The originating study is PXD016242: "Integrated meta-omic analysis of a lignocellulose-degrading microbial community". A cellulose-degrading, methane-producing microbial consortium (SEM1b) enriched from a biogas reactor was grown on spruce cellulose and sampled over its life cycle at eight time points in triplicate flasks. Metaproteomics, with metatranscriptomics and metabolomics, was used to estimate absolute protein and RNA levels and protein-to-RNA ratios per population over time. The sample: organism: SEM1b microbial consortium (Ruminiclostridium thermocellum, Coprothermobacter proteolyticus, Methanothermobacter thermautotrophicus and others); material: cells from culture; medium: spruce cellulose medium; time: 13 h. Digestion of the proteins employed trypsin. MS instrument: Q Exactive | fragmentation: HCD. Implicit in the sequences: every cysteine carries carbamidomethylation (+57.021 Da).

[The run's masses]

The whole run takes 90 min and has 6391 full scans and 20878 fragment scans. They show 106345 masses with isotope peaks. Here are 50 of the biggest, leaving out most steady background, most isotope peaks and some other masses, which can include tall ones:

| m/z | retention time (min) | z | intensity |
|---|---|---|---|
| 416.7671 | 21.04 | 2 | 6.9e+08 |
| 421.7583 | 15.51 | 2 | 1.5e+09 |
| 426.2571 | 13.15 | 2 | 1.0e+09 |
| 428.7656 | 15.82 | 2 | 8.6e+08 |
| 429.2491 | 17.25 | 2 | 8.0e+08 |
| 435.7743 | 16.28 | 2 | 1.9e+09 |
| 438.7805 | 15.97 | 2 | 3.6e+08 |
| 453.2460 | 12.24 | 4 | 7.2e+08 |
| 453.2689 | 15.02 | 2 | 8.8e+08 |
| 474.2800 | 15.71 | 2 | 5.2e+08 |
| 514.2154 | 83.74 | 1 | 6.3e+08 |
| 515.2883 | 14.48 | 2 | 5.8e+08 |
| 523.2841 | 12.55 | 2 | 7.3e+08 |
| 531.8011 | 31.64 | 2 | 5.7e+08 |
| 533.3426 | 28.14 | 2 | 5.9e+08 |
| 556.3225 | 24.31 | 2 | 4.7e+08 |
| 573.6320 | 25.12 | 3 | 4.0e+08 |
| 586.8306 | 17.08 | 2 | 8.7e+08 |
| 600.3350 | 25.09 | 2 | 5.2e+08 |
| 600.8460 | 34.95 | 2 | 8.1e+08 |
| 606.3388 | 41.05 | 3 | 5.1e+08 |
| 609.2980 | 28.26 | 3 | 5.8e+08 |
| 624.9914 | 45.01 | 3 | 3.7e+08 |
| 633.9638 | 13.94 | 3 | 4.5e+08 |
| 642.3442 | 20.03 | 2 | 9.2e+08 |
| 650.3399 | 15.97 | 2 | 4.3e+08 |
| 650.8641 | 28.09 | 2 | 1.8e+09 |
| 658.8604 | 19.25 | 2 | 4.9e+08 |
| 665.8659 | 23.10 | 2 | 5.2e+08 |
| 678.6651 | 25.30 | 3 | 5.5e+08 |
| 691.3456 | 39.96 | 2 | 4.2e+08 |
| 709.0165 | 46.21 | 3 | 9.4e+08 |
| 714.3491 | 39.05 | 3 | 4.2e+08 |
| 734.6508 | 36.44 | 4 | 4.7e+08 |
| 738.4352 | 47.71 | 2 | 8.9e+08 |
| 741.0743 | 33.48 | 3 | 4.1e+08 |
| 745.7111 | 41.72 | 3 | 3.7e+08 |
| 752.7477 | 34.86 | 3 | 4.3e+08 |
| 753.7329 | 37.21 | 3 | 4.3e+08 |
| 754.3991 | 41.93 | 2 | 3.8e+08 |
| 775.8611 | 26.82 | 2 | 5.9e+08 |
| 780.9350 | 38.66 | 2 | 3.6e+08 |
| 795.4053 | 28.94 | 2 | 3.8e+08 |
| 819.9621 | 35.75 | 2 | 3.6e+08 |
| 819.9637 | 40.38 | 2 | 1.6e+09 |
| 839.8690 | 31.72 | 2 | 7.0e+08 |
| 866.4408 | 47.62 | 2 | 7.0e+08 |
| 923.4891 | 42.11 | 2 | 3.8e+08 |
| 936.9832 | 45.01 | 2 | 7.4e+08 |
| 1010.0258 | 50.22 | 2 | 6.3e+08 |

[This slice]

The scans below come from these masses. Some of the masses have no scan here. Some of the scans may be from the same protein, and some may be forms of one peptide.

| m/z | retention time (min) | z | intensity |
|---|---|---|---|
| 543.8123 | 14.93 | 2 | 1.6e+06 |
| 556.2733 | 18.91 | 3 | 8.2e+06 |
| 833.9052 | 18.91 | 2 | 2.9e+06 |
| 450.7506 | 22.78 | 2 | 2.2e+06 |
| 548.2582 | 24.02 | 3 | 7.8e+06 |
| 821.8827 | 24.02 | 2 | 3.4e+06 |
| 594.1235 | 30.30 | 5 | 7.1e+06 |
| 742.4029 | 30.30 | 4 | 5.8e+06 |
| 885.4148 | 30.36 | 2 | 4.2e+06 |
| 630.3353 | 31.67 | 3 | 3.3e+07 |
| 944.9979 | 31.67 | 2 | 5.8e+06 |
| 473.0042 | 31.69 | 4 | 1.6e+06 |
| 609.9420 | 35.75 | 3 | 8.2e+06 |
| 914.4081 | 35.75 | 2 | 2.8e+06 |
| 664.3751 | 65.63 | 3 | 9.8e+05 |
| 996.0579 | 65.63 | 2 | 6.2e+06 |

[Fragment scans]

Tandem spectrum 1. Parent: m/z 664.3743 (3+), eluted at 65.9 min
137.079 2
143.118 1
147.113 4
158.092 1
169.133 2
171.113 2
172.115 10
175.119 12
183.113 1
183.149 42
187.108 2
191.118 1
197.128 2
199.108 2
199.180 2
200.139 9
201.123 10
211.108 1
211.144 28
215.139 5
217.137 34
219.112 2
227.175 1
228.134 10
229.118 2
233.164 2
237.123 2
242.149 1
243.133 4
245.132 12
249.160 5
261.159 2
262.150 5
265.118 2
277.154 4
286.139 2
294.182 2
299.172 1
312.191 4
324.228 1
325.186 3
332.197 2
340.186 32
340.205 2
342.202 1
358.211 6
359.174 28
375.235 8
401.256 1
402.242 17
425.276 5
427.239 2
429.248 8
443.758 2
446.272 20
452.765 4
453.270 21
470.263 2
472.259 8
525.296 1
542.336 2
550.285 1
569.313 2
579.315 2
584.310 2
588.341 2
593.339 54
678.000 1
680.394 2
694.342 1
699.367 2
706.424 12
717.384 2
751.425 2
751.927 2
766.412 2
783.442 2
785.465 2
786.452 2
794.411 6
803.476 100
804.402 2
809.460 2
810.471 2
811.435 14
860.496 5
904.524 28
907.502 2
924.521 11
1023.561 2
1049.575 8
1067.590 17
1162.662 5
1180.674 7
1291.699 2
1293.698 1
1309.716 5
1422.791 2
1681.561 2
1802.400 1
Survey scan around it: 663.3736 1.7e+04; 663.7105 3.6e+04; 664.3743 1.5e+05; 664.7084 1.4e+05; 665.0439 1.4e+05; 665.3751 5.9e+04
Possible peptides: {"MLNLPLELYTPIFAISR": "99%"}
Fragment ions:
  175.119 y1
  262.150 y2
  375.235 y3
  446.272 y4
  593.339 y5
  706.424 y6
  803.476 y7
  402.242 y7^2
  904.524 y8
  452.765 y8^2
  1067.590 y9
  1180.674 y10
  1309.716 y11
  1422.791 y12
  245.132 b2
  359.174 b3
  472.259 b4
  569.313 b5
  811.435 b7
  924.521 b8
  158.092 y1-NH3
  358.211 y3-NH3
  429.248 y4-NH3
  785.465 y7-H2O
  786.452 y7-NH3
  443.758 y8-H2O^2
  1049.575 y9-H2O
  525.296 y9-H2O^2
  1162.662 y10-H2O
  1291.699 y11-H2O
  751.425 y13-H2O^2
  794.411 b7-NH3
  907.502 b8-NH3
  217.137 a2
  783.442 a7
  171.113 int. TP-CO
  183.113 int. IS-H2O
  183.149 int. LP-CO
  191.118 int. FA-CO
  199.108 int. TP
  200.139 int. LN-CO
  201.123 int. IS
  211.144 int. LP
  215.139 int. LE-CO
  219.112 int. FA
  228.134 int. LN
  233.164 int. IF-CO
  237.123 int. YT-CO
  243.133 int. LE
  249.160 int. LY-CO
  261.159 int. IF
  265.118 int. YT
  277.154 int. LY
  294.182 int. TPI-H2O
  312.191 int. TPI
  324.228 int. LPL
  325.186 int. NLP
  332.197 int. IFA
  340.186 int. PLE
  453.270 int. LPLE
  542.336 int. PIFAI
  717.384 int. PLELYT
  751.927 y13-H2O^2 iso1

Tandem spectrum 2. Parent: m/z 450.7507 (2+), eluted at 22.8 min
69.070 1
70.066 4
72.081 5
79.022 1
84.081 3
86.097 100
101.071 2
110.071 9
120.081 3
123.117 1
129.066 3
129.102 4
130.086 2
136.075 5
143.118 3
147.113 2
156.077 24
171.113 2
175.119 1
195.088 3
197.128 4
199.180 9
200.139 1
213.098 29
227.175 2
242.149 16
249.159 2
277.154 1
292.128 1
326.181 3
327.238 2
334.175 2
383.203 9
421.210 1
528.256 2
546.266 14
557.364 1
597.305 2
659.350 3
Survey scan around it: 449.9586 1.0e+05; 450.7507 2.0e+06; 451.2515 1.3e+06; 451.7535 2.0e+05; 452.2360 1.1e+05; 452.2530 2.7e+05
Possible peptides: {"AGLIYGIGH": "99%"}
Fragment ions:
  156.077 y1
  213.098 y2
  326.181 y3
  383.203 y4
  546.266 y5
  659.350 y6
  129.066 b2
  242.149 b3
  195.088 y2-H2O
  101.071 a2
  143.118 int. GL-CO
  171.113 int. GL
  199.180 int. LI-CO
  227.175 int. LI
  249.159 int. IY-CO
  277.154 int. IY
  334.175 int. IYG
  86.097 L/I immonium
  110.071 H immonium
  136.075 Y immonium

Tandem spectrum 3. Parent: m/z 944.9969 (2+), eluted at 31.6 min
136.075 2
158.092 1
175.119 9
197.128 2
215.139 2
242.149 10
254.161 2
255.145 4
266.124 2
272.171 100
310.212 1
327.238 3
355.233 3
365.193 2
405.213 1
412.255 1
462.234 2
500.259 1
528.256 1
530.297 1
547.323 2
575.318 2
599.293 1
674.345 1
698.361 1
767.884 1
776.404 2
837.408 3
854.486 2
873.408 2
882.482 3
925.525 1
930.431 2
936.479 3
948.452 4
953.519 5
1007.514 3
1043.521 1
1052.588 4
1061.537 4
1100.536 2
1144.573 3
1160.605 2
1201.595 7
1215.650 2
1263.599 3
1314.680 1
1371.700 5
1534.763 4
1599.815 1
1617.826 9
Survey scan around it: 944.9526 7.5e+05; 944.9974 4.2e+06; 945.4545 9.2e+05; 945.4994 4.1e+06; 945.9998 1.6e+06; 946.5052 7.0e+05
Against scan 2, this peptide measures about 988.49 Da heavier. The peaks in common include scan 2's b3. Moved by the same mass: that scan's y1 to 1144.573 (y10 here), y2 to 1201.595 (y11 here), y3 to 1314.680 (y12 here), y4 to 1371.700 (y13 here), y5 to 1534.763 (y14 here).
Possible peptides: {"AGLIYGIGHAVYSISDPR": "99%"}
Fragment ions:
  175.119 y1
  272.171 y2
  674.345 y6
  837.408 y7
  936.479 y8
  1007.514 y9
  1144.573 y10
  1201.595 y11
  1314.680 y12
  1371.700 y13
  1534.763 y14
  767.884 y14^2
  242.149 b3
  355.233 b4
  575.318 b6
  882.482 b9
  953.519 b10
  1052.588 b11
  1215.650 b12
  1617.826 b16
  158.092 y1-NH3
  254.161 y2-H2O
  255.145 y2-NH3
  1599.815 b16-H2O
  327.238 a4
  547.323 a6
  854.486 a9
  925.525 a10
  266.124 int. GHA
  365.193 int. GIGH
  136.075 Y immonium

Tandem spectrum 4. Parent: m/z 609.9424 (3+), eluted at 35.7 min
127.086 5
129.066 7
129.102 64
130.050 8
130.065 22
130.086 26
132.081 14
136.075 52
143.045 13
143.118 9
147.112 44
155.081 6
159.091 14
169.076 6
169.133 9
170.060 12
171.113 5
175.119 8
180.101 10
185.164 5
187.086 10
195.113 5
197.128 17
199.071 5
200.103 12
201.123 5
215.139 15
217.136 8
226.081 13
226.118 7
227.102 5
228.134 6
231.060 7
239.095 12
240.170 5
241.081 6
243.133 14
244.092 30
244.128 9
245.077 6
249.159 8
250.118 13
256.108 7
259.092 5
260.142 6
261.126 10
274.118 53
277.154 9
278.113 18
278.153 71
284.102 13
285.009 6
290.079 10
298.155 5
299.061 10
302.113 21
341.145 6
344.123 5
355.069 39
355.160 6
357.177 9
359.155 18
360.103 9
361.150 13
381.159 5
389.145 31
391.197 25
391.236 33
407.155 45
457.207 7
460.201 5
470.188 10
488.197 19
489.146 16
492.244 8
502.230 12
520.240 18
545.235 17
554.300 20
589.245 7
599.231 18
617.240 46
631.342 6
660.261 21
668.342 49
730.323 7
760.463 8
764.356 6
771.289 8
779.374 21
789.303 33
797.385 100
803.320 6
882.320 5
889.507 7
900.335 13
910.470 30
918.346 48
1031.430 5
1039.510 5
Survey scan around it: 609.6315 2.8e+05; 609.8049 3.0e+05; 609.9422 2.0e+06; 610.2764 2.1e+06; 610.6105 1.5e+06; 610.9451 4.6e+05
Possible peptides: {"DWKDDEEIENYLMK": "99%"}
Fragment ions:
  147.112 y1
  278.153 y2
  391.236 y3
  554.300 y4
  668.342 y5
  797.385 y6
  910.470 y7
  1039.510 y8
  302.113 b2
  545.235 b4
  660.261 b5
  789.303 b6
  918.346 b7
  1031.430 b8
  129.102 y1-H2O
  130.086 y1-NH3
  260.142 y2-H2O
  261.126 y2-NH3
  779.374 y6-H2O
  284.102 b2-H2O
  771.289 b6-H2O
  900.335 b7-H2O
  274.118 a2
  215.139 int. EI-CO
  226.081 int. EN-H2O
  231.060 int. DD
  241.081 int. EE-H2O
  243.133 int. EI
  244.092 int. EN
  244.128 int. KD
  245.077 int. DE
  249.159 int. YL-CO
  250.118 int. NY-CO
  259.092 int. EE
  277.154 int. YL
  278.113 int. NY
  357.177 int. IEN
  359.155 int. KDD
  360.103 int. DDE
  389.145 int. ENY-H2O
  391.197 int. NYL
  407.155 int. ENY
  488.197 int. KDDE
  489.146 int. DDEE
  520.240 int. IENY
  136.075 Y immonium
  159.091 W immonium

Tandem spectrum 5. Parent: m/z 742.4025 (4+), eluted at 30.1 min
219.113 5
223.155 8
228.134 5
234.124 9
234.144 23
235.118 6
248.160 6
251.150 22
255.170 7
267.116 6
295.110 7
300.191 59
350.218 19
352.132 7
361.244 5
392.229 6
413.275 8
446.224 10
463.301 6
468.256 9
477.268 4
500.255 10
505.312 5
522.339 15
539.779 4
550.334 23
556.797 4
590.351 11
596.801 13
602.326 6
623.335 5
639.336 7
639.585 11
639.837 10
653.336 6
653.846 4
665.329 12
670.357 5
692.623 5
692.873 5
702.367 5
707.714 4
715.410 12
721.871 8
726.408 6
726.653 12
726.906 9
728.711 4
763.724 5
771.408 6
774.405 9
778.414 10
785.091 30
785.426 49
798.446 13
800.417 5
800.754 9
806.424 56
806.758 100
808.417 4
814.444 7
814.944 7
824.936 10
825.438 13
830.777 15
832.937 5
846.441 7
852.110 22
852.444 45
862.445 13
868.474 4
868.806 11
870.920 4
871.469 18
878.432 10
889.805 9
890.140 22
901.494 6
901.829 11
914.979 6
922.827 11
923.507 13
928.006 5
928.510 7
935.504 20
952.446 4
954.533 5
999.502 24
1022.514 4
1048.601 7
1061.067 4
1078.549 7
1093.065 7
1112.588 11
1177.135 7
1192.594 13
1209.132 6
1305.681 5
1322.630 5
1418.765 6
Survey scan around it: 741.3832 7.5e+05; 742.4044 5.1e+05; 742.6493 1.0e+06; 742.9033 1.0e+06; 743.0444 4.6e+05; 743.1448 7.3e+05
Possible peptides: {"SLVIHPPRPELSTAENILHM[Oxidation]LRPDSK": "99%"}
Fragment ions:
  234.144 y2
  446.224 y4
  602.326 y5
  715.410 y6
  862.445 y7
  999.502 y8
  500.255 y8^2
  1112.588 y9
  556.797 y9^2
  670.357 y11^2
  1209.132 y21^2
  806.424 y21^3
  852.110 y22^3
  889.805 y23^3
  922.827 y24^3
  300.191 b3
  413.275 b4
  550.334 b5
  814.444 b15^2
  871.469 b16^2
  928.006 b17^2
  798.446 y7-CH4SO
  935.504 y8-CH4SO
  468.256 y8-CH4SO^2
  1177.135 y21-CH4SO^2
  522.339 a5
  350.218 int. VIH
  463.301 int. LVIH
  806.758 y21^3 iso1
  814.944 b15^2 iso1
  852.444 y22^3 iso1
  890.140 y23^3 iso1
  928.510 b17^2 iso1

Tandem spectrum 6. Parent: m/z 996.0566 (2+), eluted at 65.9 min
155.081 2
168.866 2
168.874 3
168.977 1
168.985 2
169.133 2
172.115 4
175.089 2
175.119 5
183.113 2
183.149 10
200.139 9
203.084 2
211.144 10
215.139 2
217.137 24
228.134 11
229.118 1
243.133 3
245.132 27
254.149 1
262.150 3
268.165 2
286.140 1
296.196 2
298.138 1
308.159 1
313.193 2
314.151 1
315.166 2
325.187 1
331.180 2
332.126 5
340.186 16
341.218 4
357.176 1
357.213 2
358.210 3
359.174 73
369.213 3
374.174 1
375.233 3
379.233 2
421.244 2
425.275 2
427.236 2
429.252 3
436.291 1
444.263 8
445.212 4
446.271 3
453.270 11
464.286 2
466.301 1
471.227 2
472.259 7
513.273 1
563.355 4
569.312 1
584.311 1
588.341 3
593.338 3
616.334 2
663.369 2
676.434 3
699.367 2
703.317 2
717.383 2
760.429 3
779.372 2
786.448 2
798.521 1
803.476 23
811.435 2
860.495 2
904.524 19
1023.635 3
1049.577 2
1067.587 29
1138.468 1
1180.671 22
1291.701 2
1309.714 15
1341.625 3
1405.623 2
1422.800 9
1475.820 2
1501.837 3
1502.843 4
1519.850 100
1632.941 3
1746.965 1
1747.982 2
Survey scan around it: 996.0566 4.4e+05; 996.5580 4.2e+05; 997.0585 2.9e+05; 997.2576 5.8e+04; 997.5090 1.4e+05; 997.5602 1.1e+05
The same neutral mass as scan 1, at another charge and at about the same time. Shared peaks include scan 1's y4, y5, y7, y8, y9, y10, y11 and y12.
Possible peptides: {"MLNLPLELYTPIFAISR": "99%"}
Fragment ions:
  175.119 y1
  262.150 y2
  375.233 y3
  446.271 y4
  593.338 y5
  803.476 y7
  904.524 y8
  1067.587 y9
  1180.671 y10
  1309.714 y11
  1422.800 y12
  1519.850 y13
  760.429 y13^2
  1632.941 y14
  1746.965 y15
  245.132 b2
  359.174 b3
  472.259 b4
  569.312 b5
  811.435 b7
  358.210 y3-NH3
  786.448 y7-NH3
  1049.577 y9-H2O
  1291.701 y11-H2O
  1501.837 y13-H2O
  217.137 a2
  331.180 a3
  444.263 a4
  183.149 int. LP-CO
  200.139 int. LN-CO
  211.144 int. LP
  215.139 int. LE-CO
  228.134 int. LN
  243.133 int. LE
  325.187 int. NLP
  340.186 int. PLE
  341.218 int. LNL
  429.252 int. PIFA
  453.270 int. LPLE
  616.334 int. PLELY
  717.383 int. PLELYT
  1502.843 y13-H2O iso1
  1747.982 y15 iso1

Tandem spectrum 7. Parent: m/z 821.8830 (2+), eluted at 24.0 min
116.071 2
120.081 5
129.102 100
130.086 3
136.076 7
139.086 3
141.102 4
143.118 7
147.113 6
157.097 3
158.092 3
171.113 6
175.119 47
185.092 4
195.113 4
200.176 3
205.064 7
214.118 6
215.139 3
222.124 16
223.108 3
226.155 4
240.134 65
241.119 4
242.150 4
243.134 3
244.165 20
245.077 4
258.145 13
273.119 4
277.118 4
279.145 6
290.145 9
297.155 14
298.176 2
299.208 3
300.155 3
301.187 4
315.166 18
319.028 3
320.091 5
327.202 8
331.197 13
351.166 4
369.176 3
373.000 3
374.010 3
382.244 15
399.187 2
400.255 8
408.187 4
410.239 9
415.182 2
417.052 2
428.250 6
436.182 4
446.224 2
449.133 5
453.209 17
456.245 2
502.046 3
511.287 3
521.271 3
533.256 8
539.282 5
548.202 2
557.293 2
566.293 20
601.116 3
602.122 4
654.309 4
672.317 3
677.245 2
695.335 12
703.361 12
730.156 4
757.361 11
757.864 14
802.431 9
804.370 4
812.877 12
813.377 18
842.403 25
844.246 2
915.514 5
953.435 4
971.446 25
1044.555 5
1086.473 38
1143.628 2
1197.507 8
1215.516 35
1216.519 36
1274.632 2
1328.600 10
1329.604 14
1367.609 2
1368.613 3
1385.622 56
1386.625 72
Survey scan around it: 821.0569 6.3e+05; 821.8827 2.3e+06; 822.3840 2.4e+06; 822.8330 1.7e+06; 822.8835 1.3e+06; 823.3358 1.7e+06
Possible peptides: {"EKGLEDEFELYDR": "99%"}
Fragment ions:
  175.119 y1
  290.145 y2
  453.209 y3
  566.293 y4
  695.335 y5
  842.403 y6
  971.446 y7
  1086.473 y8
  1215.516 y9
  1328.600 y10
  1385.622 y11
  757.361 y12^2
  258.145 b2
  315.166 b3
  428.250 b4
  557.293 b5
  672.317 b6
  158.092 y1-NH3
  273.119 y2-NH3
  436.182 y3-NH3
  953.435 y7-H2O
  1197.507 y9-H2O
  1367.609 y11-H2O
  240.134 b2-H2O
  241.119 b2-NH3
  297.155 b3-H2O
  410.239 b4-H2O
  539.282 b5-H2O
  654.309 b6-H2O
  400.255 a4
  812.877 p-H2O^2
  813.377 p-NH3^2
  143.118 int. GL-CO
  171.113 int. GL
  215.139 int. LE-CO
  243.134 int. LE
  245.077 int. ED
  277.118 int. EF
  299.208 int. KGL
  300.155 int. GLE
  415.182 int. GLED
  120.081 F immonium
  136.076 Y immonium
  757.864 y12^2 iso1
  1216.519 y9 iso1
  1329.604 y10 iso1
  1368.613 y11-H2O iso1
  1386.625 y11 iso1

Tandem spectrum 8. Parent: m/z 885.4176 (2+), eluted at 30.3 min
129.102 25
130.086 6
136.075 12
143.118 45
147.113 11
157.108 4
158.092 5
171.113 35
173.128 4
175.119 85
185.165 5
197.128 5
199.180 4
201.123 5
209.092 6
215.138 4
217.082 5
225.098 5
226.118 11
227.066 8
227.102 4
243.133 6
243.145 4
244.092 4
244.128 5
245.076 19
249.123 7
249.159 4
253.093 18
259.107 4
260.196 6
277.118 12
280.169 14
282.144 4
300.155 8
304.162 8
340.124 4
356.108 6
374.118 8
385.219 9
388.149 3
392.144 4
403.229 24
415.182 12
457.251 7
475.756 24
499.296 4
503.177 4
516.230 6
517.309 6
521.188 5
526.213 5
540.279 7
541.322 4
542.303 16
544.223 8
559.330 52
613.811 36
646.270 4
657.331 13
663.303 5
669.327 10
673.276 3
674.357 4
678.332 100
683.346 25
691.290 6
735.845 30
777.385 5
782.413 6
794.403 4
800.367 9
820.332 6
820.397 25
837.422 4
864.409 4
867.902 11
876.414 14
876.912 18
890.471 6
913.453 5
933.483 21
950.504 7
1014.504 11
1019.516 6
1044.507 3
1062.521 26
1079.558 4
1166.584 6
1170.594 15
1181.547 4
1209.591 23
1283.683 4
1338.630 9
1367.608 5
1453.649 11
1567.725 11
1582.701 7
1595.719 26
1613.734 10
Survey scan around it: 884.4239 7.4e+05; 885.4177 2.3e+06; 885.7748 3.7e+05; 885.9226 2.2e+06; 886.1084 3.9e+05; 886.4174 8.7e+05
Possible peptides: {"GLEDEFELYDRVER": "99%"}
Fragment ions:
  175.119 y1
  304.162 y2
  403.229 y3
  559.330 y4
  674.357 y5
  837.422 y6
  950.504 y7
  475.756 y7^2
  540.279 y8^2
  613.811 y9^2
  678.332 y10^2
  735.845 y11^2
  800.367 y12^2
  171.113 b2
  300.155 b3
  415.182 b4
  544.223 b5
  691.290 b6
  820.332 b7
  1367.608 b11
  1595.719 b13
  157.108 y1-H2O
  158.092 y1-NH3
  385.219 y3-H2O
  541.322 y4-H2O
  542.303 y4-NH3
  657.331 y5-NH3
  820.397 y6-NH3
  933.483 y7-NH3
  1062.521 y8-NH3
  1209.591 y9-NH3
  1338.630 y10-NH3
  669.327 y10-H2O^2
  1453.649 y11-NH3
  1582.701 y12-NH3
  282.144 b3-H2O
  526.213 b5-H2O
  673.276 b6-H2O
  143.118 a2
  516.230 a5
  1567.725 a13
  876.414 p-H2O^2
  876.912 p-NH3^2
  215.138 int. LE-CO
  217.082 int. ED-CO
  227.066 int. ED-H2O
  243.133 int. LE
  245.076 int. ED
  249.123 int. EF-CO
  259.107 int. EF-H2O
  277.118 int. EF
  356.108 int. EDE-H2O
  374.118 int. EDE
  392.144 int. DEF
  521.188 int. EDEF
  136.075 Y immonium

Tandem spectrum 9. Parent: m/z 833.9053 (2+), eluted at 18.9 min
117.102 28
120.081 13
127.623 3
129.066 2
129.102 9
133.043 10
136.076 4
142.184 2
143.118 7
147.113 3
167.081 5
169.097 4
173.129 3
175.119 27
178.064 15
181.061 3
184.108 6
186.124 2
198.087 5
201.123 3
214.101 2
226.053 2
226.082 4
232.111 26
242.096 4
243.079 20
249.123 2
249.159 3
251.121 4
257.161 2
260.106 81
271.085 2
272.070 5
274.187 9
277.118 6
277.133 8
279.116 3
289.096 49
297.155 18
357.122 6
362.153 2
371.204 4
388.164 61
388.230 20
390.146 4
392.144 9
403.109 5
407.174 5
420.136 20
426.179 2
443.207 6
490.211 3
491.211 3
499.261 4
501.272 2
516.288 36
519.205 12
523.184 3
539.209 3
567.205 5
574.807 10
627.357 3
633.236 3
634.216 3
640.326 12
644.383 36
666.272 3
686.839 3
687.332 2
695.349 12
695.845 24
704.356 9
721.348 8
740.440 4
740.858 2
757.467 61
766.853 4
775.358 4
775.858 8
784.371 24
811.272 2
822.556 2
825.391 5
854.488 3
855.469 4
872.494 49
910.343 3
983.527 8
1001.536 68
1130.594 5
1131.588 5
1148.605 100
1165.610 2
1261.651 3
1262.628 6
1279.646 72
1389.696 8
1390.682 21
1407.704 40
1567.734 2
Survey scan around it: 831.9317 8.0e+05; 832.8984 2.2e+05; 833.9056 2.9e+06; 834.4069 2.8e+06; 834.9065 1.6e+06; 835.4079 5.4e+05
Possible peptides: {"VCQMFEDLKQNVR": "99%"}
Fragment ions:
  175.119 y1
  274.187 y2
  388.230 y3
  516.288 y4
  644.383 y5
  757.467 y6
  872.494 y7
  1001.536 y8
  501.272 y8^2
  1148.605 y9
  574.807 y9^2
  1279.646 y10
  640.326 y10^2
  1407.704 y11
  704.356 y11^2
  1567.734 y12
  784.371 y12^2
  260.106 b2
  388.164 b3
  519.205 b4
  666.272 b5
  910.343 b7
  257.161 y2-NH3
  371.204 y3-NH3
  499.261 y4-NH3
  627.357 y5-NH3
  740.440 y6-NH3
  854.488 y7-H2O
  855.469 y7-NH3
  983.527 y8-H2O
  1130.594 y9-H2O
  1131.588 y9-NH3
  1262.628 y10-NH3
  1389.696 y11-H2O
  1390.682 y11-NH3
  695.349 y11-H2O^2
  695.845 y11-NH3^2
  775.358 y12-H2O^2
  775.858 y12-NH3^2
  242.096 b2-H2O
  232.111 a2
  491.211 a4
  825.391 p-NH3^2
  249.123 int. FE-CO
  251.121 int. MF-CO
  277.118 int. FE
  279.116 int. MF
  289.096 int. CQ
  392.144 int. FED
  407.174 int. QMF
  420.136 int. CQM
  523.184 int. MFED
  567.205 int. CQMF
  120.081 F immonium
  133.043 C(cam) immonium

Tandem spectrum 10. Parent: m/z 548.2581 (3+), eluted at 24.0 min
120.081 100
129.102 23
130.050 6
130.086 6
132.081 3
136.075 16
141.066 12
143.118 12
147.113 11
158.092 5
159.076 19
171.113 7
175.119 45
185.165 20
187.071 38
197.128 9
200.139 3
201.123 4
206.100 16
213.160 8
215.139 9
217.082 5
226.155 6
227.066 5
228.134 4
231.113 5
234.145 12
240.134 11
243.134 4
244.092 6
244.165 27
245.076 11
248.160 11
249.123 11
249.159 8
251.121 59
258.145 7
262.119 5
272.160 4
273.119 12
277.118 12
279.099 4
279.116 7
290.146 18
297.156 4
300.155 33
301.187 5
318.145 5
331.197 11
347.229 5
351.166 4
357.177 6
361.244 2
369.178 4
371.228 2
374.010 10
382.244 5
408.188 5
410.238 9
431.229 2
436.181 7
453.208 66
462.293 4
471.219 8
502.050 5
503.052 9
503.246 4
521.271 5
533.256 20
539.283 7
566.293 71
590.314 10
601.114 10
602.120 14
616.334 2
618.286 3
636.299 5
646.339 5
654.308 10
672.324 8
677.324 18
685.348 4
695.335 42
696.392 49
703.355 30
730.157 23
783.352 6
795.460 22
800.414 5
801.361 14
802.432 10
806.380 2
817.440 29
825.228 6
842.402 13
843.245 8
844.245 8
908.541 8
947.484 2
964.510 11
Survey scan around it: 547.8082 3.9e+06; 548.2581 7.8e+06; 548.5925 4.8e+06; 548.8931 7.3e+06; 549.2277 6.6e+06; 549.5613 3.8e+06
The same neutral mass as scan 7, at another charge and at about the same time. Shared peaks include scan 7's b2, b6, y1, y2, y3, y4, y5 and y6.
Possible peptides: {"EKGLEDEFELYDR": "99%"}
Fragment ions:
  175.119 y1
  290.146 y2
  453.208 y3
  566.293 y4
  695.335 y5
  842.402 y6
  258.145 b2
  672.324 b6
  801.361 b7
  158.092 y1-NH3
  273.119 y2-NH3
  436.181 y3-NH3
  240.134 b2-H2O
  297.156 b3-H2O
  410.238 b4-H2O
  539.283 b5-H2O
  654.308 b6-H2O
  783.352 b7-H2O
  120.081 F immonium
  136.075 Y immonium
Probable co-eluting peptide: GELVFSTITK (2+), giving y1 147.113, b2 187.071, y2 248.160, b3 300.155, y3 361.244, y4 462.293, y6 696.392, y7 795.460, y8 908.541

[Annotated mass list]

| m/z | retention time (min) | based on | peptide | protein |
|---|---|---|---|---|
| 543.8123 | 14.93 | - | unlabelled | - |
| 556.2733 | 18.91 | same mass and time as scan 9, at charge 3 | VCQMFEDLKQNVR | Citrate synthase (A3DJU4) |
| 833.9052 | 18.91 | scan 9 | VCQMFEDLKQNVR | Citrate synthase (A3DJU4) |
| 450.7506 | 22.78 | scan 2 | AGLIYGIGH | Citrate synthase (A3DJU4) |
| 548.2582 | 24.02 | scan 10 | EKGLEDEFELYDR | Citrate synthase (A3DJU4) |
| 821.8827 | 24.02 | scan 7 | EKGLEDEFELYDR | Citrate synthase (A3DJU4) |
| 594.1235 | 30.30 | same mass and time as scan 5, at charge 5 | SLVIHPPRPELSTAENILHM[Oxidation]LRPDSK | Citrate synthase (A3DJU4) |
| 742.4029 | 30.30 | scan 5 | SLVIHPPRPELSTAENILHM[Oxidation]LRPDSK | Citrate synthase (A3DJU4) |
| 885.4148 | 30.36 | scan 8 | GLEDEFELYDRVER | Citrate synthase (A3DJU4) |
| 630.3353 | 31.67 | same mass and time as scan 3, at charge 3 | AGLIYGIGHAVYSISDPR | Citrate synthase (A3DJU4) |
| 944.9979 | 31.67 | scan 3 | AGLIYGIGHAVYSISDPR | Citrate synthase (A3DJU4) |
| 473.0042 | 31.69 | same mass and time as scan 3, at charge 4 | AGLIYGIGHAVYSISDPR | Citrate synthase (A3DJU4) |
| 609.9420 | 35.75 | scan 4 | DWKDDEEIENYLMK | Citrate synthase (A3DJU4) |
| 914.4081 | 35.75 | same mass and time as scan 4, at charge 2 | DWKDDEEIENYLMK | Citrate synthase (A3DJU4) |
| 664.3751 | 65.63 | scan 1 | MLNLPLELYTPIFAISR | Citrate synthase (A3DJU4) |
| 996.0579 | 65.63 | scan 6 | MLNLPLELYTPIFAISR | Citrate synthase (A3DJU4) |

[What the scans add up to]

- Scans 1, 2, 3, 4, 5, 6, 7, 8, 9 and 10: 8 peptides of Citrate synthase (Cthe_3027, A3DJU4, Acetivibrio thermocellus). These scans cover residues 202-227, 289-315, 325-342, 356-371 and 401-417 of its 456 residues.